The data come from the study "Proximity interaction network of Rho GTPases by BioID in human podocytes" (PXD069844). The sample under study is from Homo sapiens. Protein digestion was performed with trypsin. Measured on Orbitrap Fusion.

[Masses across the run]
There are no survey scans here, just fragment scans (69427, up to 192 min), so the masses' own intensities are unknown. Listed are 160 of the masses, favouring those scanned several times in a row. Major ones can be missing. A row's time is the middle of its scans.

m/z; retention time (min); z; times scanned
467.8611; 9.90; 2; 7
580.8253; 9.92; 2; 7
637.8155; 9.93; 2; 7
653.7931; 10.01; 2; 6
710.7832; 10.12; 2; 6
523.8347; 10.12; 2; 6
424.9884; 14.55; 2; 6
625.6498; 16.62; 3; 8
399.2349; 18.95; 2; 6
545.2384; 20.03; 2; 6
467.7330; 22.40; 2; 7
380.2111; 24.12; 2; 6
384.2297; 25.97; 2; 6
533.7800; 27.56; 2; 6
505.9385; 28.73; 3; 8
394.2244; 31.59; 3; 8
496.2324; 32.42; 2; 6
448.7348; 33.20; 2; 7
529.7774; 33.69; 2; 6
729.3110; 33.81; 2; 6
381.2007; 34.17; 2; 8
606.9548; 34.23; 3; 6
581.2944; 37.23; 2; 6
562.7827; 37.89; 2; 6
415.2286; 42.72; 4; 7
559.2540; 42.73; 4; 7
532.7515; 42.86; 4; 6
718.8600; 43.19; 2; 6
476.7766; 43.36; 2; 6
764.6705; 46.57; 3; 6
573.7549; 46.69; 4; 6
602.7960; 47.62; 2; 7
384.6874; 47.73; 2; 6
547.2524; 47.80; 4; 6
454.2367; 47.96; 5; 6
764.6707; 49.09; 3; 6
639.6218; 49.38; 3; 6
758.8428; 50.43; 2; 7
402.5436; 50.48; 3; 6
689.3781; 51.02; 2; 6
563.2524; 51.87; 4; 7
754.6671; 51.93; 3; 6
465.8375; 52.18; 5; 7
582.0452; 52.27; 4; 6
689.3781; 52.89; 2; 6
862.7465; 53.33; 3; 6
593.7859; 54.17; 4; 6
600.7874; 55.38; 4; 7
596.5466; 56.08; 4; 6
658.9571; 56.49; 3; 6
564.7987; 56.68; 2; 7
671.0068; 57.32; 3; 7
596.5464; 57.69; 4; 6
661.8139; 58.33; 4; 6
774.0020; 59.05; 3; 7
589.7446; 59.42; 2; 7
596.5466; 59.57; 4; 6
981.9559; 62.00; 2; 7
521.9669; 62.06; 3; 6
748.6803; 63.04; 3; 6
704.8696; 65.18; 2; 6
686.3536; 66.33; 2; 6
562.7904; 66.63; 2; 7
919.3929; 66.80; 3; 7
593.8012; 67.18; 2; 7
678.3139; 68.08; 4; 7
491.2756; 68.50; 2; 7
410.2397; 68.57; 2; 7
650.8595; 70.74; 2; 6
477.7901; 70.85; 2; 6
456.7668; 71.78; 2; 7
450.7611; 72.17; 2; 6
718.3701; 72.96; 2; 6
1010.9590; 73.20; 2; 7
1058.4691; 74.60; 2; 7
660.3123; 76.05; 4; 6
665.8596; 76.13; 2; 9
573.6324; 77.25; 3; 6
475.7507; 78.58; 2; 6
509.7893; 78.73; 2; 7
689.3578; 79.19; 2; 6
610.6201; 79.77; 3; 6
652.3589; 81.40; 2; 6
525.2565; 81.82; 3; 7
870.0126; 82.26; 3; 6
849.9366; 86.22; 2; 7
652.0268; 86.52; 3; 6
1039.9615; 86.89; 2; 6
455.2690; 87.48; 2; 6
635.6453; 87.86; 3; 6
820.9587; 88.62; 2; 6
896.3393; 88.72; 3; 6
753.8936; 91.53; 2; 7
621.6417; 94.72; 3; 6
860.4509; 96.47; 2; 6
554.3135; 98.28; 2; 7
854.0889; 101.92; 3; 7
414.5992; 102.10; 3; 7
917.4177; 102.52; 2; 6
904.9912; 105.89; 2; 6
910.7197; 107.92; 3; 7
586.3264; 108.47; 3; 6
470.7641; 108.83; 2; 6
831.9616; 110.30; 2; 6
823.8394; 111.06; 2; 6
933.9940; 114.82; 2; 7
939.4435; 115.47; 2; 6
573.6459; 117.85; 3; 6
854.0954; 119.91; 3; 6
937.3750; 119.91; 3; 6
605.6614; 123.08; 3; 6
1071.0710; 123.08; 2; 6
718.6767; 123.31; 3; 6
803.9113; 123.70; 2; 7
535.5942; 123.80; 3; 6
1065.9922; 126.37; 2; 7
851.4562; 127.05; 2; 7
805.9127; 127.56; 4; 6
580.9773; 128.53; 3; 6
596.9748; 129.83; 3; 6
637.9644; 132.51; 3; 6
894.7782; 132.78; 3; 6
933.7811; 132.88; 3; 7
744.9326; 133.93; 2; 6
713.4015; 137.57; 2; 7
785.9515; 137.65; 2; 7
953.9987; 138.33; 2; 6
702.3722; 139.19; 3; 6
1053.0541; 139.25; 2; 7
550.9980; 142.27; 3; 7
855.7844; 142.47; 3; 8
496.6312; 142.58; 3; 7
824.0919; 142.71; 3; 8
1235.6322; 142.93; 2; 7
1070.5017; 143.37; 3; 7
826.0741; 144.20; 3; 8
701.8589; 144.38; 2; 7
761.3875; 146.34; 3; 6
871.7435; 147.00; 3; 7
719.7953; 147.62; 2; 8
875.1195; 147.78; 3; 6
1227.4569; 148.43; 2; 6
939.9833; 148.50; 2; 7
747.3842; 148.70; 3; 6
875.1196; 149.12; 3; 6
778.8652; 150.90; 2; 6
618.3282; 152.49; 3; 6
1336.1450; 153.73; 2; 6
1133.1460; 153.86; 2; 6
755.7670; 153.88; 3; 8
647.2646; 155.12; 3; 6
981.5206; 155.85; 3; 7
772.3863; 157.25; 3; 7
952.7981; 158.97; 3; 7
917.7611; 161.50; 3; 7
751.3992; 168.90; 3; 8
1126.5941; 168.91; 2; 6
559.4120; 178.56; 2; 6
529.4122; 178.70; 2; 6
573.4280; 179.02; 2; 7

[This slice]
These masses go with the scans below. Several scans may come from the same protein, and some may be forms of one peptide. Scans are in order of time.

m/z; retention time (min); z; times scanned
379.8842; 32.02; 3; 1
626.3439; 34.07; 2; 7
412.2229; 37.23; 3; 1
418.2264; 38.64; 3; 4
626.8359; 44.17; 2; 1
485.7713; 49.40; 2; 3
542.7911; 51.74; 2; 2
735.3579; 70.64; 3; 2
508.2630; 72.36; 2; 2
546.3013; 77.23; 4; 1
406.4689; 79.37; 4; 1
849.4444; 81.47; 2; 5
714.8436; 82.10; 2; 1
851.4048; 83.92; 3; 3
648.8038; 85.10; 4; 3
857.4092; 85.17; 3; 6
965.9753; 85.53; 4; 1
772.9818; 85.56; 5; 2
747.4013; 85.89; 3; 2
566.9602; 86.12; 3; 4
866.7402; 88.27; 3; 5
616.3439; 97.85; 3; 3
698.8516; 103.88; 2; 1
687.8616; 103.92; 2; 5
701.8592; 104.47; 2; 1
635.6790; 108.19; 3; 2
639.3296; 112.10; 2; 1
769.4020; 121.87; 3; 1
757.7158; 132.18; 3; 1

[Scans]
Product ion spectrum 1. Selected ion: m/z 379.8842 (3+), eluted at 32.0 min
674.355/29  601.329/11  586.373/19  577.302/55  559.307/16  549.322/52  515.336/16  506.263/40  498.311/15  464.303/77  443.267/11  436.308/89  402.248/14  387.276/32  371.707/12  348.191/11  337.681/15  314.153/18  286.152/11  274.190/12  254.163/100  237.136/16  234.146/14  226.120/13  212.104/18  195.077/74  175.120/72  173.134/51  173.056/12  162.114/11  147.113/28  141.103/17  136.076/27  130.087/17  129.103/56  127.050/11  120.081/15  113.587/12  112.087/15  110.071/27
Candidate peptides: {"RPPLPAGTNSK": "99%"}
From: Lamina-associated polypeptide 2, isoforms beta/gamma (TMPO, P42167)
Assignments: 112.087 R-NH3 immonium | 129.103 y1-H2O | 130.087 y1-NH3 | 147.113 y1 | 226.120 int. PAG | 234.146 y2 | 237.136 b2-NH3 | 254.163 b2 | 337.681 y7++ | 348.191 y3 | 436.308 a4 | 464.303 b4 | 506.263 y5 | 577.302 y6 | 674.355 y7

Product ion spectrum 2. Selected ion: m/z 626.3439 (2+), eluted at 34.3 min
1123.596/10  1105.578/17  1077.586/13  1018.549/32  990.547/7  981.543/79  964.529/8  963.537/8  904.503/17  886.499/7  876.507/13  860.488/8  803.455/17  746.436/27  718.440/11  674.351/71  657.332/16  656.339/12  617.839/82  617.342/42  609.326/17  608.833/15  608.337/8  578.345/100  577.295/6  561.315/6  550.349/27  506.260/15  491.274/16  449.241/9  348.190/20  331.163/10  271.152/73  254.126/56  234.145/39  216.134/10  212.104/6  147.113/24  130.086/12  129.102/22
Compared with scan 1, this peptide measures about 114.04 Da heavier. Shared peaks include scan 1's y1, y2, y3, y5, y6 and y7. Moved by the same mass: that scan's b4 to 578.345 (b5 here).
Candidate peptides: {"NRPPLPAGTNSK": "99%"}
From: Lamina-associated polypeptide 2, isoforms beta/gamma (TMPO, P42167)
Assignments: 129.102 y1-H2O | 130.086 y1-NH3 | 147.113 y1 | 216.134 y2-H2O | 234.145 y2 | 254.126 b2-NH3 | 271.152 b2 | 331.163 y3-NH3 | 348.190 y3 | 449.241 y4 | 491.274 y10++ | 506.260 y5 | 550.349 a5 | 561.315 b5-NH3 | 577.295 y6 | 578.345 b5 | 617.342 parent-H2O++ | 617.839 parent-NH3++ | 656.339 y7-H2O | 674.351 y7 | 718.440 a7 | 746.436 b7 | 803.455 b8 | 876.507 a9 | 886.499 b9-H2O | 904.503 b9 | 963.537 y10-H2O | 981.543 y10 | 990.547 a10 | 1018.549 b10 | 1077.586 a11 | 1105.578 b11

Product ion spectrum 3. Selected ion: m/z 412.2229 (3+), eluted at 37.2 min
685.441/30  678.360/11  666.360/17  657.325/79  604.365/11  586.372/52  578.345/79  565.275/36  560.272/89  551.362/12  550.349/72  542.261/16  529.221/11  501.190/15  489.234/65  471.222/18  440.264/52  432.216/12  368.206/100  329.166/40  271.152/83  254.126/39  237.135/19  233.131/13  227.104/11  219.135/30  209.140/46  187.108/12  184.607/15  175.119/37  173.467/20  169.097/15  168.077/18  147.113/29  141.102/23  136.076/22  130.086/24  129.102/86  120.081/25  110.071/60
Relative to scan 2, the neutral mass is about 17.03 Da lighter. Recurring here: that scan's b2, b5 and y1. Shifted by that mass: that scan's y4 to 432.216, y5 to 489.234, y6 to 560.272, y7 to 657.325.
Candidate peptides: {"NRPPLPAGTN(-nh3)SK": "70%"}
From: Lamina-associated polypeptide 2, isoforms beta/gamma (TMPO, P42167), if the peptide is right
Assignments: 129.102 y1-H2O | 130.086 y1-NH3 | 141.102 int. PA-CO | 147.113 y1 | 169.097 int. PA | 184.607 b3++ | 233.131 b4++ | 254.126 b2-NH3 | 271.152 b2 | 329.166 y7++ | 368.206 b3 | 432.216 y4 | 471.222 y5-H2O | 489.234 y5 | 542.261 y6-H2O | 550.349 a5 | 560.272 y6 | 578.345 b5 | 657.325 y7

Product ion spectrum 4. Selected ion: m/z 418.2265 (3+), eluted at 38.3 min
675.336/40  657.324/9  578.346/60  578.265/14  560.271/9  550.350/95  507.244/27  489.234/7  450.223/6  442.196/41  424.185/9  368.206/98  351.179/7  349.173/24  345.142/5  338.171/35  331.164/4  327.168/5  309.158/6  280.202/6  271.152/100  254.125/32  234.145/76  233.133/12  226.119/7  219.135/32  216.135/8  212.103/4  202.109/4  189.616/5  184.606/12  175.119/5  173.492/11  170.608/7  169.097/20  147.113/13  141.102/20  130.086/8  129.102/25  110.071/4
Compared with scan 2, the neutral mass is about 0.98 Da heavier. The peaks in common include that scan's b2, b5, y1 and y2. Moved by the same mass: that scan's y3 to 349.173, y4 to 450.223, y5 to 507.244, y7 to 675.336.
Candidate peptides: {"NRPPLPAGTN(deam)SK": "99%"}
From: Lamina-associated polypeptide 2, isoforms beta/gamma (TMPO, P42167)
Assignments: 129.102 y1-H2O | 130.086 y1-NH3 | 141.102 int. PA-CO | 147.113 y1 | 169.097 int. PA | 184.606 b3++ | 216.135 y2-H2O | 226.119 int. PAG | 233.133 b4++ | 234.145 y2 | 254.125 y5++ | 271.152 b2 | 327.168 int. PAGT | 331.164 y3-H2O | 338.171 y7++ | 345.142 int. AGTN(deam) | 349.173 y3 | 351.179 b3-NH3 | 368.206 b3 | 442.196 int. PAGTN(deam) | 450.223 y4 | 489.234 y5-H2O | 507.244 y5 | 550.350 a5 | 560.271 y6-H2O | 578.346 b5 | 657.324 y7-H2O | 675.336 y7

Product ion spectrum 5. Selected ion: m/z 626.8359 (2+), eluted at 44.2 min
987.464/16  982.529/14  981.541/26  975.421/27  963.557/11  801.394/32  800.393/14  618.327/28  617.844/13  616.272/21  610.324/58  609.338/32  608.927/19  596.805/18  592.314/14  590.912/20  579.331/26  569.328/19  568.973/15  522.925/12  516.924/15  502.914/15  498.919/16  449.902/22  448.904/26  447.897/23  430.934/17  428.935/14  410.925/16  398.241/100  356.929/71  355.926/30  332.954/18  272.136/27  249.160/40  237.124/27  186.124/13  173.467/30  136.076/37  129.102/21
Candidate peptides: {"N(deam)RPPLPAGTNSK": "50%"}
From: Lamina-associated polypeptide 2, isoforms beta/gamma (TMPO, P42167), if the peptide is right
Assignments: 129.102 y1-H2O | 272.136 b2 | 569.328 y11++ | 579.331 b5 | 618.327 parent-NH3++ | 981.541 y10

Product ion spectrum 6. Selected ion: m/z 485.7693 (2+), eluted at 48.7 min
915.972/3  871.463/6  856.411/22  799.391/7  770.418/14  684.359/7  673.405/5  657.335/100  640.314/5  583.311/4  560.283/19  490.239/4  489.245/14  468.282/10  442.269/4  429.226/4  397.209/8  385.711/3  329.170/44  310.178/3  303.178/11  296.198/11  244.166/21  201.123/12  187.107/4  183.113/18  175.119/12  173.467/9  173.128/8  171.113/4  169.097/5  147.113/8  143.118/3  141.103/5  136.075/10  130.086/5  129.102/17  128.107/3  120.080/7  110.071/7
Candidate peptides: {"VTLPAGEQR": "99%"}
From: Lamina-associated polypeptide 2, isoforms beta/gamma (TMPO, P42167)
Assignments: 141.103 int. PA-CO | 169.097 int. PA | 173.128 a2 | 175.119 y1 | 183.113 b2-H2O | 201.123 b2 | 296.198 b3-H2O | 303.178 y2 | 329.170 y6++ | 385.711 y7++ | 489.245 y4 | 560.283 y5 | 640.314 y6-NH3 | 657.335 y6 | 770.418 y7 | 871.463 y8

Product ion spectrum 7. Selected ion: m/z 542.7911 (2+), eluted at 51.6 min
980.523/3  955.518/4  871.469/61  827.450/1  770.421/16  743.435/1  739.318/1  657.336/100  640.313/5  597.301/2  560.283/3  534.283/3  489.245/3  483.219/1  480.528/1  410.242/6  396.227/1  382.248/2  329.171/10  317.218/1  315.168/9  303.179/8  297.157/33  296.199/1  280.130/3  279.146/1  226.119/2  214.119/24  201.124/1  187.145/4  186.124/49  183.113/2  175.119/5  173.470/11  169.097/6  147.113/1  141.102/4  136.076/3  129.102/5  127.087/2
Compared with scan 6, this peptide measures about 114.04 Da heavier. Shared peaks include scan 6's y1, y2, y4, y5, y6, y6++, y7 and y8. Moved by the same mass: that scan's b2 to 315.168 (b3 here).
Candidate peptides: {"NVTLPAGEQR": "99%"}
From: Lamina-associated polypeptide 2, isoforms beta/gamma (TMPO, P42167)
Assignments: 141.102 int. PA-CO | 169.097 int. PA | 175.119 y1 | 183.113 int. VT-H2O | 186.124 a2 | 201.124 int. VT | 214.119 b2 | 226.119 int. PAG | 297.157 b3-H2O | 303.179 y2 | 315.168 b3 | 329.171 y6++ | 410.242 b4-H2O | 489.245 y4 | 534.283 parent-NH3++ | 560.283 y5 | 640.313 y6-NH3 | 657.336 y6 | 770.421 y7 | 871.469 y8

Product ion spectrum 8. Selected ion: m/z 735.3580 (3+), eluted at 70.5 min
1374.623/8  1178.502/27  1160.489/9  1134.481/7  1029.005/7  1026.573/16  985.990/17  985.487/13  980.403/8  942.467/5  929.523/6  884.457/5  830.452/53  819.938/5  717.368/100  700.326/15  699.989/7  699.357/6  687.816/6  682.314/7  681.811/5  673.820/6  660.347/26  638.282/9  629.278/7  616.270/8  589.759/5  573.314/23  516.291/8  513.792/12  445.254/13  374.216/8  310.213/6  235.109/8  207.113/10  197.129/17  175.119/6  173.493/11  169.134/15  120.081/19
Candidate peptides: {"FSSDEEREPTPVLGSGAAAAGR": "99%"}
From: Lamina-associated polypeptide 2, isoforms beta/gamma (TMPO, P42167)
Assignments: 120.081 F immonium | 169.134 int. PV-CO | 175.119 y1 | 197.129 int. PV | 207.113 a2 | 235.109 b2 | 310.213 int. PVL | 374.216 y4 | 445.254 y5 | 513.792 y12++ | 516.291 y6 | 573.314 y7 | 589.759 b10++ | 629.278 b11-H2O++ | 638.282 b11++ | 660.347 y8 | 687.816 b12++ | 699.357 y9-H2O | 717.368 y9 | 819.938 y17++ | 830.452 y10 | 884.457 y18++ | 929.523 y11 | 980.403 b8 | 985.487 y20++ | 985.990 y20++ 13C | 1026.573 y12 | 1029.005 y21++ | 1160.489 b10-H2O | 1178.502 b10 | 1374.623 b12

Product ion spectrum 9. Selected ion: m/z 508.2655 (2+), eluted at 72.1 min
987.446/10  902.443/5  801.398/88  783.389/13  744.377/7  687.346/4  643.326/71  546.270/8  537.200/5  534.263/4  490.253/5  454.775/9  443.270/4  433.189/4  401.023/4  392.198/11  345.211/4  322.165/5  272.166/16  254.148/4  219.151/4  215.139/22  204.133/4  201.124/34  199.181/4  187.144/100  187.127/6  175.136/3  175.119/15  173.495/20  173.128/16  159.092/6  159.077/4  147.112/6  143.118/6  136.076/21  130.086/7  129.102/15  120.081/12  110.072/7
Candidate peptides: {"TLGTPLC(cm)PR": "99%"}
From: WD repeat-containing protein 20 (WDR20, Q8TBZ3)
Assignments: 159.077 int. GT | 175.119 y1 | 187.144 a2 | 215.139 b2 | 254.148 b3-H2O | 272.166 b3 | 322.165 y5++ | 392.198 y7-H2O++ | 433.189 y3 | 546.270 y4 | 643.326 y5 | 744.377 y6 | 783.389 y7-H2O | 801.398 y7

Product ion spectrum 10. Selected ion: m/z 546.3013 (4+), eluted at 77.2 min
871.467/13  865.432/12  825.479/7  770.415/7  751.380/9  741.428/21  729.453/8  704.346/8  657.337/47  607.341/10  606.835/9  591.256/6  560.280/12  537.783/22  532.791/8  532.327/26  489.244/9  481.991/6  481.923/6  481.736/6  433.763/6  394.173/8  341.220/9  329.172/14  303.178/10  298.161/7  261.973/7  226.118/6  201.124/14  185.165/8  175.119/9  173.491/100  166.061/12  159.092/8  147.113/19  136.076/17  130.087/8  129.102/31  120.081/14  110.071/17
Relative to scan 7, the neutral mass is about 1097.61 Da heavier. Recurring here: that scan's y1, y2, y4, y5, y6, y6++, y7 and y8.
Candidate peptides: {"DKLKSELVANNVTLPAGEQR": "90%"}
From: Lamina-associated polypeptide 2, isoforms beta/gamma (TMPO, P42167)
Assignments: 175.119 y1 | 226.118 b2-H2O | 303.178 y2 | 329.172 y6++ | 489.244 y4 | 560.280 y5 | 606.835 b11++ | 607.341 b11++ 13C | 657.337 y6 | 770.415 y7 | 871.467 y8

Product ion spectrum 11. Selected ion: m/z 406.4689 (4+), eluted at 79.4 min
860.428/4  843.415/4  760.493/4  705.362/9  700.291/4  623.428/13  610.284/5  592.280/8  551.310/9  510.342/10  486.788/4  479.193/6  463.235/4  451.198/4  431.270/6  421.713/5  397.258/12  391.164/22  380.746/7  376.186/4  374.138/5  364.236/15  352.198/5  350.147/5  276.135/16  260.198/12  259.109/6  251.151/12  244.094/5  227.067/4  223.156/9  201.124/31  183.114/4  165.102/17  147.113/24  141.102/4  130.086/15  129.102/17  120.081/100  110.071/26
Candidate peptides: {"FQDIEETHLIHIK": "99%"}
From: F-BAR domain only protein 2 (FCHO2, Q0JRZ9)
Assignments: 110.071 H immonium | 120.081 F immonium | 129.102 y1-H2O | 130.086 y1-NH3 | 147.113 y1 | 223.156 int. HL-CO | 244.094 int. QD | 251.151 int. HL | 259.109 b2-NH3 | 260.198 y2 | 276.135 b2 | 352.198 int. THL | 364.236 int. HLI | 374.138 b3-NH3 | 380.746 y6++ | 391.164 b3 | 397.258 y3 | 431.270 y7++ | 486.788 y8-H2O++ | 510.342 y4 | 551.310 y9-H2O++ | 623.428 y5 | 760.493 y6

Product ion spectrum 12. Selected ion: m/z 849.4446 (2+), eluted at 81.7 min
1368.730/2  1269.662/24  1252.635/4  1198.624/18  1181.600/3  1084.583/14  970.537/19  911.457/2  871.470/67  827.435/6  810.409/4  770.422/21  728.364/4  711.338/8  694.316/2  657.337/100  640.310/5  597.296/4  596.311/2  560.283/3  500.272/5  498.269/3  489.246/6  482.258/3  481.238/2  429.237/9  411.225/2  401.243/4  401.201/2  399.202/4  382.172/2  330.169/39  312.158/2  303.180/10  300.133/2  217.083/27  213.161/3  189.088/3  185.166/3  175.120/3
Compared with scan 10, the neutral mass is about 484.30 Da lighter. Shared peaks include scan 10's y1, y2, y4, y5, y6, y7 and y8.
Candidate peptides: {"SELVANNVTLPAGEQR": "99%"}
From: Lamina-associated polypeptide 2, isoforms beta/gamma (TMPO, P42167)
Assignments: 175.120 y1 | 185.166 int. LV-CO | 189.088 a2 | 213.161 int. LV | 217.083 b2 | 300.133 int. ANN | 303.180 y2 | 312.158 b3-H2O | 330.169 b3 | 399.202 int. VANN | 401.243 a4 | 411.225 b4-H2O | 429.237 b4 | 489.246 y4 | 500.272 b5 | 560.283 y5 | 596.311 b6-H2O | 597.296 b6-NH3 | 640.310 y6-NH3 | 657.337 y6 | 711.338 b7-NH3 | 728.364 b7 | 770.422 y7 | 810.409 b8-NH3 | 827.435 b8 | 871.470 y8 | 911.457 b9-NH3 | 970.537 y9 | 1084.583 y10 | 1181.600 y11-NH3 | 1198.624 y11 | 1252.635 y12-NH3 | 1269.662 y12 | 1368.730 y13

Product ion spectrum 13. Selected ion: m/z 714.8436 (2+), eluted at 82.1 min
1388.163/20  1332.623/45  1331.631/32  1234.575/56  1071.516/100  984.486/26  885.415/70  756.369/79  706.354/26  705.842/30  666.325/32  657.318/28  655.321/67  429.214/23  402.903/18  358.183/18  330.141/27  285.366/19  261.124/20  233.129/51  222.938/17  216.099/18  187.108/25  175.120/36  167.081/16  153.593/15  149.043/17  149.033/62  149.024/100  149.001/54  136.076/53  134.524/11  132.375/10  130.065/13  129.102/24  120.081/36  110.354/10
Candidate peptides: {"PPYSVETPYGYR": "99%"}
From: KN motif and ankyrin repeat domain-containing protein 2 (KANK2, Q63ZY3)
Assignments: 136.076 Y immonium | 175.120 y1 | 187.108 int. SV | 233.129 int. PY-CO | 261.124 int. PY | 655.321 y5 | 657.318 y11-H2O++ | 666.325 y11++ | 705.842 parent-H2O++ | 756.369 y6 | 885.415 y7 | 984.486 y8 | 1071.516 y9 | 1234.575 y10 | 1331.631 y11 | 1332.623 y11 13C

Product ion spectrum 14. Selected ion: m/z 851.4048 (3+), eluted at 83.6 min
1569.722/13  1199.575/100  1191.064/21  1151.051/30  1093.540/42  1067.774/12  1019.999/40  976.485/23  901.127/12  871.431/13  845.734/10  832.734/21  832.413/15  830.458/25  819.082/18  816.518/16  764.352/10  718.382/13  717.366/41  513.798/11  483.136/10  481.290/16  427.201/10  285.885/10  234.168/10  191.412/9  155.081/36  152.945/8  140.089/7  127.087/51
Candidate peptides: {"GPPDFSSD(-h2o)EEREPTPVLGSGAAAAGR": "15%", "GPPDFSSDEEREPT(-h2o)PVLGSGAAAAGR": "10%", "GPPDFSS(-h2o)DEEREPTPVLGSGAAAAGR": "5%"}
The site of the modification is ambiguous.
From: Lamina-associated polypeptide 2, isoforms beta/gamma (TMPO, P42167), if the peptide is right
Assignments for the first candidate: 127.087 a2 | 155.081 b2 | 513.798 y12++ | 717.366 y9 | 830.458 y10 | 845.734 parent-NH3+++ | 976.485 y20++ | 1019.999 y21++ | 1093.540 y22++ | 1151.051 y23++ | 1191.064 y24-NH3++ | 1199.575 y24++

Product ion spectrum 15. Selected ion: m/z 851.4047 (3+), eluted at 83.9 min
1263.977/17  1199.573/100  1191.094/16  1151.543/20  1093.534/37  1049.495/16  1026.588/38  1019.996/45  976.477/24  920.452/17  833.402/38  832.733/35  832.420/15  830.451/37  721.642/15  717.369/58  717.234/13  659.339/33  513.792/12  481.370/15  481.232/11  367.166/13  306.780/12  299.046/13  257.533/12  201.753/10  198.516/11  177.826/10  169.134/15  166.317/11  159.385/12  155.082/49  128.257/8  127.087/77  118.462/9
Candidate peptides: {"GPPDFSSD(-h2o)EEREPTPVLGSGAAAAGR": "15%", "GPPDFSSDEEREPT(-h2o)PVLGSGAAAAGR": "10%", "GPPDFSS(-h2o)DEEREPTPVLGSGAAAAGR": "5%"}
The site of the modification is ambiguous.
From: Lamina-associated polypeptide 2, isoforms beta/gamma (TMPO, P42167), if the peptide is right
Assignments for the first candidate: 127.087 a2 | 155.082 b2 | 367.166 b4 | 513.792 y12++ | 717.369 y9 | 830.451 y10 | 976.477 y20++ | 1019.996 y21++ | 1026.588 y12 | 1093.534 y22++ | 1199.573 y24++

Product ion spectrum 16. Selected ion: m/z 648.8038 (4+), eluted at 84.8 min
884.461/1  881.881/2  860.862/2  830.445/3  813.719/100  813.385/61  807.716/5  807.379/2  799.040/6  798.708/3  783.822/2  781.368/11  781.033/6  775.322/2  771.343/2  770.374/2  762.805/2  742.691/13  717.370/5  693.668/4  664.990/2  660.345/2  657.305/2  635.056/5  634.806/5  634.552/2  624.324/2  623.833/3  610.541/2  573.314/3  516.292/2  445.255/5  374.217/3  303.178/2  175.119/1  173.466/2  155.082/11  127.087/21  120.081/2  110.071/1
Compared with scan 8, this peptide measures about 388.13 Da heavier. Recurring here: that scan's y4, y5, y6, y7, y8, y9, y10 and y18++. Moved by the same mass, divided by the ion's charge: scan 8's b10++ to 783.822 (b14++ here), b12++ to 881.881 (b16++ here).
Candidate peptides: {"GPPDFSSDEEREPTPVLGSGAAAAGR, carrying a sodium ion in place of a proton (+21.982 Da) at an undetermined site": "90%"}
From: Lamina-associated polypeptide 2, isoforms beta/gamma (TMPO, P42167)
Assignments: 120.081 F immonium | 127.087 a2 | 155.082 b2 | 175.119 y1 | 303.178 y3 | 374.217 y4 | 445.255 y5 | 516.292 y6 | 573.314 y7 | 634.552 y25++++ | 634.806 y25++++ 13C | 635.056 y25++++ 13C2 | 660.345 y8 | 693.668 y21+++ | 717.370 y9 | 742.691 y22+++ | 775.322 b14-NH3++ | 781.033 y23+++ | 781.368 y23+++ 13C | 783.822 b14++ | 813.385 y24+++ | 813.719 y24+++ 13C | 830.445 y10 | 881.881 b16++ | 884.461 y18++

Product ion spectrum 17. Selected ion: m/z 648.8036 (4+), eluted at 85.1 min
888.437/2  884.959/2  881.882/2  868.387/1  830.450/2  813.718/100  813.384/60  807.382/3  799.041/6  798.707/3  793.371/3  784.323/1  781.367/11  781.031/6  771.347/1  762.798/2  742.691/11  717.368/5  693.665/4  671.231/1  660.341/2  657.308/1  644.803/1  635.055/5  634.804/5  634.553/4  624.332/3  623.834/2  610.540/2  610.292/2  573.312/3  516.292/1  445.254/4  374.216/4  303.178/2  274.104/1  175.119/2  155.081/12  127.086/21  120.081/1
Same precursor as scan 16 and at about the same time. The peaks in common include scan 16's y8, y9, y10, y21+++, y22+++, y23+++, y24+++ and y25++++.
Candidate peptides: {"GPPDFSSDEEREPTPVLGSGAAAAGR plus a sodium ion in place of a proton (+21.982 Da), site not determined": "90%"}
From: Lamina-associated polypeptide 2, isoforms beta/gamma (TMPO, P42167)
Assignments: 120.081 F immonium | 127.086 a2 | 155.081 b2 | 175.119 y1 | 303.178 y3 | 374.216 y4 | 445.254 y5 | 516.292 y6 | 573.312 y7 | 610.292 y24++++ | 610.540 y24++++ 13C | 634.553 y25++++ | 634.804 y25++++ 13C | 635.055 y25++++ 13C2 | 660.341 y8 | 671.231 int. PDFSSD(na) | 693.665 y21+++ | 717.368 y9 | 742.691 y22+++ | 781.031 y23+++ | 781.367 y23+++ 13C | 813.384 y24+++ | 813.718 y24+++ 13C | 830.450 y10 | 881.882 b16++

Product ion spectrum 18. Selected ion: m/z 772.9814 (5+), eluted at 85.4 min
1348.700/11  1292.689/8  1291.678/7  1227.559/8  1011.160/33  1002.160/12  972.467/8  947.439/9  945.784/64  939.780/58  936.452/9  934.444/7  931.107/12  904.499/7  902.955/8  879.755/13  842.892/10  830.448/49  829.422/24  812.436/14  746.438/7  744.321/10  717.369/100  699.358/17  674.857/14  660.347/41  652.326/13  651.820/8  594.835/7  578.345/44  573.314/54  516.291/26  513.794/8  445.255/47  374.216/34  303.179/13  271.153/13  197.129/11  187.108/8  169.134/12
Candidate peptides: {"NRPPLPAGTNSK(cm)GPPDFSSDEEREPTPVLGSGAAAAGR": "35%"}
From: Lamina-associated polypeptide 2, isoforms beta/gamma (TMPO, P42167), if the peptide is right
Assignments: 169.134 int. PV-CO | 197.129 int. PV | 271.153 b2 | 303.179 y3 | 374.216 y4 | 445.255 y5 | 513.794 y12++ | 516.291 y6 | 573.314 y7 | 578.345 b5 | 660.347 y8 | 674.857 b13++ | 699.358 y9-H2O | 717.369 y9 | 746.438 b7 | 812.436 y10-H2O | 829.422 b16++ | 830.448 y10 | 879.755 b24+++ | 902.955 b17++ | 904.499 b9 | 945.784 b26+++ | 1011.160 b28+++ | 1291.678 b12 | 1292.689 b12 13C | 1348.700 b13

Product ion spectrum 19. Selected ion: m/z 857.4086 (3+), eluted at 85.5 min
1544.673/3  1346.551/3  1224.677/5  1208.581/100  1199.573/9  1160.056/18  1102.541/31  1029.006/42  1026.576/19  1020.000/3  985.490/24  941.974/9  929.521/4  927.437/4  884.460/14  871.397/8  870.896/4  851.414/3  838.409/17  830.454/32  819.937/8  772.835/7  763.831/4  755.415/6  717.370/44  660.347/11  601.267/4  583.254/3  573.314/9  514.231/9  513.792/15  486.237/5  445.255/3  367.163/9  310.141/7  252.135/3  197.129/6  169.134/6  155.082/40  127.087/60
Compared with scan 17, this peptide measures about 21.98 Da lighter. The peaks in common include that scan's b2, y5, y7, y8, y9 and y10. Shifted by that mass, divided by the ion's charge: scan 17's b16++ to 870.896.
Candidate peptides: {"GPPDFSSDEEREPTPVLGSGAAAAGR": "99%"}
From: Lamina-associated polypeptide 2, isoforms beta/gamma (TMPO, P42167)
Assignments: 127.087 a2 | 155.082 b2 | 169.134 int. PV-CO | 197.129 int. PV | 252.135 b3 | 310.141 int. PPD | 367.163 b4 | 445.255 y5 | 486.237 a5 | 513.792 y12++ | 514.231 b5 | 573.314 y7 | 583.254 b6-H2O | 601.267 b6 | 660.347 y8 | 717.370 y9 | 755.415 y16++ | 763.831 b14-H2O++ | 772.835 b14++ | 819.937 y17++ | 830.454 y10 | 838.409 y25+++ | 851.414 parent-H2O+++ | 870.896 b16++ | 871.397 b16++ 13C | 884.460 y18++ | 927.437 b17++ | 929.521 y11 | 941.974 y19++ | 985.490 y20++ | 1020.000 y21-H2O++ | 1026.576 y12 | 1029.006 y21++ | 1102.541 y22++ | 1160.056 y23++ | 1199.573 y24-H2O++ | 1208.581 y24++ | 1224.677 y14 | 1346.551 b12 | 1544.673 b14

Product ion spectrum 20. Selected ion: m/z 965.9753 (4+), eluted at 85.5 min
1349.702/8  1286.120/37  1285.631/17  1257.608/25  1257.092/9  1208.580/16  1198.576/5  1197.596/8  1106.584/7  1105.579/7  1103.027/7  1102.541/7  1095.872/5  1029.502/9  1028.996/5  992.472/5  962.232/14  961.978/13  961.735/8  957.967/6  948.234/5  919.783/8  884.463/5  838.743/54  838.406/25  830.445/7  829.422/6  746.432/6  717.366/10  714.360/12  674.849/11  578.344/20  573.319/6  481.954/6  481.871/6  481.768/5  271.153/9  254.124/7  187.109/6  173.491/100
Candidate peptides: {"NRPPLPAGTNSK(cm)GPPDFSSDEEREPTPVLGSGAAAAGR": "40%"}
From: Lamina-associated polypeptide 2, isoforms beta/gamma (TMPO, P42167), if the peptide is right
Assignments: 254.124 b2-NH3 | 271.153 b2 | 573.319 y7 | 578.344 b5 | 674.849 b13++ | 717.366 y9 | 746.432 b7 | 829.422 b16++ | 830.445 y10 | 838.406 y25+++ | 838.743 y25+++ 13C | 884.463 y18++ | 961.735 parent-NH3++++ | 961.978 parent-NH3++++ 13C | 962.232 parent-NH3++++ 13C2 | 1028.996 y21++ | 1029.502 y21++ 13C | 1102.541 y22++ | 1103.027 b21-H2O++ | 1105.579 b11 | 1106.584 b11 13C | 1197.596 y36+++ | 1208.580 y24++ | 1257.092 y25++ | 1285.631 y26++

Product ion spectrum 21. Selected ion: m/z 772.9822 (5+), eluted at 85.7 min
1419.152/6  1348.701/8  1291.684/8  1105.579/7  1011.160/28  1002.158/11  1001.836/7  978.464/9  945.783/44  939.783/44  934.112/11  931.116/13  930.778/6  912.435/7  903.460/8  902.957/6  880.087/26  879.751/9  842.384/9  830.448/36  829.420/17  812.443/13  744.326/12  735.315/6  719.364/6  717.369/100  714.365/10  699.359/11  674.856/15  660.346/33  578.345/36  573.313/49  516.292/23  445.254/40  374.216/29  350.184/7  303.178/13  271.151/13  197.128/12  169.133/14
Candidate peptides: {"NRPPLPAGTNSK(cm)GPPDFSSDEEREPTPVLGSGAAAAGR": "40%"}
From: Lamina-associated polypeptide 2, isoforms beta/gamma (TMPO, P42167), if the peptide is right
Assignments: 169.133 int. PV-CO | 197.128 int. PV | 271.151 b2 | 303.178 y3 | 350.184 y9-H2O++ | 374.216 y4 | 445.254 y5 | 516.292 y6 | 573.313 y7 | 578.345 b5 | 660.346 y8 | 674.856 b13++ | 699.359 y9-H2O | 717.369 y9 | 812.443 y10-H2O | 829.420 b16++ | 830.448 y10 | 879.751 b24+++ | 880.087 b24+++ 13C | 902.957 b17++ | 903.460 b17++ 13C | 945.783 b26+++ | 1011.160 b28+++ | 1105.579 b11 | 1291.684 b12 | 1348.701 b13

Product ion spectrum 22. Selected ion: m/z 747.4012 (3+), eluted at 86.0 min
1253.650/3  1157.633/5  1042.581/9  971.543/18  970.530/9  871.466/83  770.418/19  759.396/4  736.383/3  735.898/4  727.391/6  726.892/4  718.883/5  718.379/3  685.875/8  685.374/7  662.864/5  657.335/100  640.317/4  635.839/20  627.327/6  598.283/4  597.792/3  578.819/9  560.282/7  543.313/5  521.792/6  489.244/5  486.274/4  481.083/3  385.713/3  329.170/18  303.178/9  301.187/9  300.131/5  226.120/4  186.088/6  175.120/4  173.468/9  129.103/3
Compared with scan 10, the neutral mass is about 58.01 Da heavier. Recurring here: scan 10's y1, y2, y4, y5, y6, y6++, y7 and y8. Moved by the same mass, divided by the ion's charge: scan 10's b11++ to 635.839.
Candidate peptides: {"DKLK(cm)SELVANNVTLPAGEQR": "50%", "DK(cm)LKSELVANNVTLPAGEQR": "20%"}
The site of the modification is ambiguous.
From: Lamina-associated polypeptide 2, isoforms beta/gamma (TMPO, P42167), if the peptide is right
Assignments for the first candidate: 175.120 y1 | 186.088 int. AN | 226.120 b2-H2O | 300.131 int. ANN | 303.178 y2 | 329.170 y6++ | 385.713 y7++ | 486.274 b8++ | 489.244 y4 | 521.792 b9++ | 543.313 b4 | 560.282 y5 | 578.819 b10++ | 627.327 b11-NH3++ | 635.839 b11++ | 657.335 y6 | 685.374 b12++ | 685.875 b12++ 13C | 726.892 b13-H2O++ | 727.391 b13-NH3++ | 735.898 b13++ | 759.396 b6 | 770.418 y7 | 871.466 y8 | 970.530 y9 | 971.543 b8 | 1042.581 b9 | 1253.650 b11-NH3

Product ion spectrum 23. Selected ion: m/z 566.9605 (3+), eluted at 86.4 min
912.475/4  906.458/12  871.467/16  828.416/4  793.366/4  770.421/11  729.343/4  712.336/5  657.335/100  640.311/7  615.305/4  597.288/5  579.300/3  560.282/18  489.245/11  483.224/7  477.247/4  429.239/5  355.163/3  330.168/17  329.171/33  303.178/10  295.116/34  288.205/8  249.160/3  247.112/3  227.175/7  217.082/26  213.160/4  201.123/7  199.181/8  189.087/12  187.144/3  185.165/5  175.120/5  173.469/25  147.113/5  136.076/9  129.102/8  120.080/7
Against scan 12, the neutral mass is about 0.99 Da heavier. Shared peaks include scan 12's b4, y1, y2, y4, y5, y6, y7 and y8. Moved by the same mass: scan 12's b7 to 729.343, b8 to 828.416.
Candidate peptides: {"SELVAN(deam)NVTLPAGEQR": "85%", "SELVANN(deam)VTLPAGEQR": "10%"}
The site of the modification is ambiguous.
From: Lamina-associated polypeptide 2, isoforms beta/gamma (TMPO, P42167)
Assignments for the first candidate: 175.120 y1 | 185.165 int. LV-CO | 189.087 a2 | 201.123 int. VT | 213.160 int. LV | 217.082 b2 | 303.178 y2 | 329.171 y6++ | 330.168 b3 | 355.163 int. PAGE | 429.239 b4 | 483.224 int. PAGEQ | 489.245 y4 | 560.282 y5 | 597.288 b6-H2O | 615.305 b6 | 640.311 y6-NH3 | 657.335 y6 | 729.343 b7 | 770.421 y7 | 828.416 b8 | 871.467 y8

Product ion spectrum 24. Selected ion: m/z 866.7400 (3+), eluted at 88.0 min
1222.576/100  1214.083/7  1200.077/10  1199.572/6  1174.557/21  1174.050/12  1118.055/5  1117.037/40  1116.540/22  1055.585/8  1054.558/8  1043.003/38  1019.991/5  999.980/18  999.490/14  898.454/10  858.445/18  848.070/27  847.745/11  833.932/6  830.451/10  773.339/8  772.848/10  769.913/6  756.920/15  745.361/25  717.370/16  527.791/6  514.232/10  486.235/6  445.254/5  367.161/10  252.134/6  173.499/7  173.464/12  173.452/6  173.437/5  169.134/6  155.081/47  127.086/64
Candidate peptides: {"GPPDFSSDEEREPTPVLGS(fo)GAAAAGR": "35%"}
From: Lamina-associated polypeptide 2, isoforms beta/gamma (TMPO, P42167), if the peptide is right
Assignments: 127.086 a2 | 155.081 b2 | 252.134 b3 | 367.161 b4 | 445.254 y5 | 486.235 a5 | 514.232 b5 | 527.791 y12++ | 745.361 y9 | 833.932 y17++ | 858.445 y10 | 898.454 y18++ | 999.490 y20++ | 1043.003 y21++ | 1054.558 y12 | 1116.540 y22++ | 1117.037 y22++ 13C | 1174.050 y23++ | 1174.557 y23++ 13C | 1222.576 y24++

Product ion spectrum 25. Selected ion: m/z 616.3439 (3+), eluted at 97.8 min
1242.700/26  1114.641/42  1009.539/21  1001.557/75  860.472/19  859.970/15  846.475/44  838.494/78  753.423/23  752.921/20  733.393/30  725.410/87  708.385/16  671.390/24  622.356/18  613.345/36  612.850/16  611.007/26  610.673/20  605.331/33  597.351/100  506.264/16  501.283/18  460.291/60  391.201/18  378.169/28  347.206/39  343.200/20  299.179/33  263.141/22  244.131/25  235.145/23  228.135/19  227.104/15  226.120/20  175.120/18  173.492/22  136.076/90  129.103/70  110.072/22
Candidate peptides: {"KDVYVQLYLQHLTAR": "99%"}
From: Lamina-associated polypeptide 2, isoforms beta/gamma (TMPO, P42167)
Assignments: 110.072 H immonium | 136.076 Y immonium | 175.120 y1 | 226.120 b2-H2O | 227.104 b2-NH3 | 228.135 int. VQ | 235.145 int. VY-CO | 244.131 b2 | 263.141 int. VY | 299.179 y5++ | 343.200 b3 | 347.206 y3 | 378.169 int. DVY | 391.201 int. YVQ | 460.291 y4 | 501.283 y8++ | 506.264 b4 | 597.351 y5 | 605.331 b5 | 610.673 parent-NH3+++ | 611.007 parent-NH3+++ 13C | 612.850 y10-H2O++ | 613.345 y10-NH3++ | 671.390 y11++ | 708.385 y6-NH3 | 725.410 y6 | 733.393 b6 | 752.921 y12++ | 753.423 y12++ 13C | 838.494 y7 | 846.475 b7 | 859.970 y14++ | 860.472 y14++ 13C | 1001.557 y8 | 1009.539 b8 | 1114.641 y9 | 1242.700 y10

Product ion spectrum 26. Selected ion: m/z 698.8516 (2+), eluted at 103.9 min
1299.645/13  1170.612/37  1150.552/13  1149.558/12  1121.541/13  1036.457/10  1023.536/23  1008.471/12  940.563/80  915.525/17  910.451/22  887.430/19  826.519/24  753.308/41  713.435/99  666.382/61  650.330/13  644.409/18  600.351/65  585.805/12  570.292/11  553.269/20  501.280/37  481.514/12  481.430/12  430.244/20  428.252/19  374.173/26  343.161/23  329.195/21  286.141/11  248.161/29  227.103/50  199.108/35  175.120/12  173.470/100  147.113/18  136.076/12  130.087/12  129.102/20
Candidate peptides: {"PEFLEDPSVLTK with a sodium ion in place of a proton (+21.982 Da); the site is not settled": "90%"}
From: Lamina-associated polypeptide 2, isoforms beta/gamma (TMPO, P42167)
Assignments: 129.102 y1-H2O | 130.087 y1-NH3 | 147.113 y1 | 199.108 a2 | 227.103 b2 | 248.161 y2 | 374.173 b3 | 585.805 y10++ | 644.409 y6 | 650.330 y11++ | 753.308 b6 | 910.451 y8 | 1008.471 a9 | 1023.536 y9 | 1036.457 b9 | 1149.558 b10 | 1150.552 b10 13C | 1170.612 y10 | 1299.645 y11

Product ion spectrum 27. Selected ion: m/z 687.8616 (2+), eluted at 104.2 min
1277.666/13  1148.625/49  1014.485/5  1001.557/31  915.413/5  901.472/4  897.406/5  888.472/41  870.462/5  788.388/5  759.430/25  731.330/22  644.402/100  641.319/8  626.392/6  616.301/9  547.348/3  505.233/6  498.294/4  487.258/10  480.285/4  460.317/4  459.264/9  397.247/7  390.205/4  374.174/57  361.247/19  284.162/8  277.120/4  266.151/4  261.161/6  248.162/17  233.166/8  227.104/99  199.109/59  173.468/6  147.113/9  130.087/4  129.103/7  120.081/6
Relative to scan 26, this peptide measures about 21.98 Da lighter. Recurring here: scan 26's b2, b3, y1, y2 and y6. Shifted by that mass: scan 26's b6 to 731.330, b9 to 1014.485, y8 to 888.472, y9 to 1001.557, y10 to 1148.625.
Candidate peptides: {"PEFLEDPSVLTK": "99%"}
From: Lamina-associated polypeptide 2, isoforms beta/gamma (TMPO, P42167)
Assignments: 120.081 F immonium | 129.103 y1-H2O | 130.087 y1-NH3 | 147.113 y1 | 199.109 a2 | 227.104 b2 | 233.166 int. FL-CO | 248.162 y2 | 261.161 int. FL | 266.151 int. PSV-H2O | 277.120 int. EF | 284.162 int. PSV | 361.247 y3 | 374.174 b3 | 390.205 int. EFL | 397.247 int. PSVL | 459.264 a4 | 460.317 y4 | 487.258 b4 | 498.294 int. PSVLT | 505.233 int. FLED | 547.348 y5 | 616.301 b5 | 626.392 y6-H2O | 644.402 y6 | 731.330 b6 | 759.430 y7 | 870.462 y8-H2O | 888.472 y8 | 897.406 b8-H2O | 915.413 b8 | 1001.557 y9 | 1014.485 b9 | 1148.625 y10 | 1277.666 y11

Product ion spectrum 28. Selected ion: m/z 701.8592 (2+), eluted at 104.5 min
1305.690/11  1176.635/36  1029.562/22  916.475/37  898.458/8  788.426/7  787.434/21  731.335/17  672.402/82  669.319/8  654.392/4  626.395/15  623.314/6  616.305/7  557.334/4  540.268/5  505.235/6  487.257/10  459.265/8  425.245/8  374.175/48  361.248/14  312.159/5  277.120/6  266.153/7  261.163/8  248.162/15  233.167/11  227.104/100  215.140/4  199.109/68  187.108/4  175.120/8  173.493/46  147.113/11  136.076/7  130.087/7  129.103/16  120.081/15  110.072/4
Against scan 27, the neutral mass is about 28.00 Da heavier. The peaks in common include scan 27's b2, b3, b4, b5, b6, y1, y2 and y3. Shifted by that mass: scan 27's y6 to 672.402, y7 to 787.434, y8 to 916.475, y9 to 1029.562, y10 to 1176.635.
Candidate peptides: {"PEFLEDPS(fo)VLTK": "85%"}
From: Lamina-associated polypeptide 2, isoforms beta/gamma (TMPO, P42167)
Assignments: 120.081 F immonium | 129.103 y1-H2O | 130.087 y1-NH3 | 147.113 y1 | 199.109 a2 | 215.140 int. LT | 227.104 b2 | 233.167 int. FL-CO | 248.162 y2 | 261.163 int. FL | 277.120 int. EF | 312.159 int. PS(fo)V | 361.248 y3 | 374.175 b3 | 425.245 int. PS(fo)VL | 459.265 a4 | 487.257 b4 | 505.235 int. FLED | 557.334 y5-H2O | 616.305 b5 | 654.392 y6-H2O | 672.402 y6 | 731.335 b6 | 787.434 y7 | 898.458 y8-H2O | 916.475 y8 | 1029.562 y9 | 1176.635 y10 | 1305.690 y11

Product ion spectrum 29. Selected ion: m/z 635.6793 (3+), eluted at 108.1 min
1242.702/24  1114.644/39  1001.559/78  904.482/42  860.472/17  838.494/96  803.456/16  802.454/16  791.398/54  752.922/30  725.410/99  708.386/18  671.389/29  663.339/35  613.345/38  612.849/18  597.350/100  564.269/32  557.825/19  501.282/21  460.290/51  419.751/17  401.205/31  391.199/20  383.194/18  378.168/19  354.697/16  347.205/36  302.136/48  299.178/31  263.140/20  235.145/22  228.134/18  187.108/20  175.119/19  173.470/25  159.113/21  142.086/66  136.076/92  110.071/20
Compared with scan 25, the neutral mass is about 58.01 Da heavier. Shared peaks include scan 25's y6, y7, y8, y8++, y9, y10, y11++ and y12++. Shifted by that mass: that scan's b2 to 302.136, b3 to 401.205, b4 to 564.269, b5 to 663.339, b6 to 791.398.
Candidate peptides: {"K(cm)DVYVQLYLQHLTAR": "75%"}
From: Lamina-associated polypeptide 2, isoforms beta/gamma (TMPO, P42167), if the peptide is right
Assignments: 110.071 H immonium | 136.076 Y immonium | 159.113 a1 | 175.119 y1 | 228.134 int. VQ | 235.145 int. VY-CO | 263.140 int. VY | 299.178 y5++ | 302.136 b2 | 347.205 y3 | 354.697 y6-NH3++ | 378.168 int. DVY | 383.194 b3-H2O | 391.199 int. YVQ | 401.205 b3 | 419.751 y7++ | 460.290 y4 | 501.282 y8++ | 557.825 y9++ | 564.269 b4 | 597.350 y5 | 612.849 y10-H2O++ | 613.345 y10-NH3++ | 663.339 b5 | 671.389 y11++ | 708.386 y6-NH3 | 725.410 y6 | 752.922 y12++ | 791.398 b6 | 802.454 y13++ | 838.494 y7 | 904.482 b7 | 1001.559 y8 | 1114.644 y9 | 1242.702 y10

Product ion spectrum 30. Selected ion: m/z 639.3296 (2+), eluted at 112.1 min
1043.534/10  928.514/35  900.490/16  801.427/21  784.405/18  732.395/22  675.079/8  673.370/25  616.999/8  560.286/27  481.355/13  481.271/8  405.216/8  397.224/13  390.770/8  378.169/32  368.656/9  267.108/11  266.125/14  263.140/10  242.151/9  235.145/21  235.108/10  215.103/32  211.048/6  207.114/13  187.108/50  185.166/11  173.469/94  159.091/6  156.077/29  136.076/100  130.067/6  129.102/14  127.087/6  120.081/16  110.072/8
Candidate peptides: {"DVYVQLYLQH": "99%"}
From: Lamina-associated polypeptide 2, isoforms beta/gamma (TMPO, P42167)
Assignments: 110.072 H immonium | 136.076 Y immonium | 156.077 y1 | 187.108 a2 | 215.103 b2 | 235.145 int. VY-CO | 242.151 int. QL | 263.140 int. VY | 266.125 y2-H2O | 267.108 y2-NH3 | 378.169 b3 | 397.224 y3 | 405.216 int. QLY | 560.286 y4 | 673.370 y5 | 784.405 y6-NH3 | 801.427 y6 | 900.490 y7

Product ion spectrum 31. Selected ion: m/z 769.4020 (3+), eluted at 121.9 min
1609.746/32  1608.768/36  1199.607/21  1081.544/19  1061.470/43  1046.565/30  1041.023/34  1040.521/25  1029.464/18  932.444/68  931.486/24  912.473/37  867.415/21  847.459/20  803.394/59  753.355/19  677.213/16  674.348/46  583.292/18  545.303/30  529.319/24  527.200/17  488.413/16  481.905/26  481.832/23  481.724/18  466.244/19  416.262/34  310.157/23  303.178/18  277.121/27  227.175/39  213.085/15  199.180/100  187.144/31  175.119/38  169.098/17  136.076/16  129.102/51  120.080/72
Candidate peptides: {"LIETLKPFGVFEEEEELQR": "99%"}
From: Poly(A) polymerase alpha (PAPOLA, P51003)
Assignments: 120.080 F immonium | 175.119 y1 | 199.180 a2 | 227.175 b2 | 277.121 int. FE | 303.178 y2 | 416.262 y3 | 545.303 y4 | 674.348 y5 | 803.394 y6 | 932.444 y7 | 1040.521 y17++ | 1041.023 y17++ 13C | 1061.470 y8 | 1608.768 y13

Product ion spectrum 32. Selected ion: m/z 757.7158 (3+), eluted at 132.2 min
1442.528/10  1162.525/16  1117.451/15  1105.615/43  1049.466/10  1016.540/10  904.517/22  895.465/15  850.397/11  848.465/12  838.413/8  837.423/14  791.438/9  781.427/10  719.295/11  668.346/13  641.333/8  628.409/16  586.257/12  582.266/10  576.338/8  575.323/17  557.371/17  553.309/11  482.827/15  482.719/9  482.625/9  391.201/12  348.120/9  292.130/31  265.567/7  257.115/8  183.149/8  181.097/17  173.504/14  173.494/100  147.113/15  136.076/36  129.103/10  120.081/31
Candidate peptides: {"YQVSSN(deam)GIQSTPLNLATYWK": "90%"}
From: F-BAR domain only protein 2 (FCHO2, Q0JRZ9)
Assignments: 129.103 y1-H2O | 136.076 Y immonium | 147.113 y1 | 292.130 b2 | 391.201 b3 | 553.309 y9++ | 668.346 y5 | 719.295 b7-H2O | 781.427 y6 | 850.397 b8 | 895.465 y7 | 1105.615 y9

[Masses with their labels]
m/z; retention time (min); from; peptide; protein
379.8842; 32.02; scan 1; RPPLPAGTNSK; TMPO
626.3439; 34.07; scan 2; NRPPLPAGTNSK; TMPO
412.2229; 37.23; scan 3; NRPPLPAGTN(-nh3)SK (uncertain); TMPO, if the peptide is right
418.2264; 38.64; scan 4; NRPPLPAGTN(deam)SK; TMPO
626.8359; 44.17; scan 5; N(deam)RPPLPAGTNSK (only a guess); TMPO, if the peptide is right
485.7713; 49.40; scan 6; VTLPAGEQR; TMPO
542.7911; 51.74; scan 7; NVTLPAGEQR; TMPO
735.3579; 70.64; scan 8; FSSDEEREPTPVLGSGAAAAGR; TMPO
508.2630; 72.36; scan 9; TLGTPLC(cm)PR; WDR20
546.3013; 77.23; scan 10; DKLKSELVANNVTLPAGEQR; TMPO
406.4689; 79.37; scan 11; FQDIEETHLIHIK; FCHO2
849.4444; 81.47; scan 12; SELVANNVTLPAGEQR; TMPO
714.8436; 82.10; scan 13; PPYSVETPYGYR; KANK2
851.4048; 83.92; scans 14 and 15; GPPDFSSD(-h2o)EEREPTPVLGSGAAAAGR (only a guess); TMPO, if the peptide is right
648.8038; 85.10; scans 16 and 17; GPPDFSSDEEREPTPVLGSGAAAAGR with a sodium ion in place of a proton (+21.982 Da); the site is not settled; TMPO
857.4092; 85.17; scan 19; GPPDFSSDEEREPTPVLGSGAAAAGR; TMPO
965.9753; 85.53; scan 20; NRPPLPAGTNSK(cm)GPPDFSSDEEREPTPVLGSGAAAAGR (only a guess); TMPO, if the peptide is right
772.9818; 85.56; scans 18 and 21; NRPPLPAGTNSK(cm)GPPDFSSDEEREPTPVLGSGAAAAGR (only a guess); TMPO, if the peptide is right
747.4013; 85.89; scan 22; DKLK(cm)SELVANNVTLPAGEQR (uncertain); TMPO, if the peptide is right
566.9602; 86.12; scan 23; SELVAN(deam)NVTLPAGEQR (site uncertain); TMPO
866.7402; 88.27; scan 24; GPPDFSSDEEREPTPVLGS(fo)GAAAAGR (only a guess); TMPO, if the peptide is right
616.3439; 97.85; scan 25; KDVYVQLYLQHLTAR; TMPO
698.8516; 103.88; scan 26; PEFLEDPSVLTK + a sodium ion in place of a proton (+21.982 Da) (site open); TMPO
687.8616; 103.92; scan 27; PEFLEDPSVLTK; TMPO
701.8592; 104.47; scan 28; PEFLEDPS(fo)VLTK; TMPO
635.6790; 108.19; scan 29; K(cm)DVYVQLYLQHLTAR (uncertain); TMPO, if the peptide is right
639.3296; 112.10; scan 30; DVYVQLYLQH; TMPO
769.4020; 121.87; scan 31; LIETLKPFGVFEEEEELQR; PAPOLA
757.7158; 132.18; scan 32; YQVSSN(deam)GIQSTPLNLATYWK; FCHO2

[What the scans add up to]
- Scans 1, 2, 4, 6, 7, 8, 10, 12, 16, 17, 19, 23, 25, 26, 27, 28 and 30: 11 peptides of Lamina-associated polypeptide 2, isoforms beta/gamma (TMPO, P42167). These scans cover residues 2-86 of its 454 residues. Scans 3, 5, 14, 15, 18, 20, 21, 22, 24 and 29 may belong here too.
- Scans 11 and 32: 2 peptides of F-BAR domain only protein 2 (FCHO2, Q0JRZ9). These scans cover residues 202-214 and 659-678 of its 810 residues.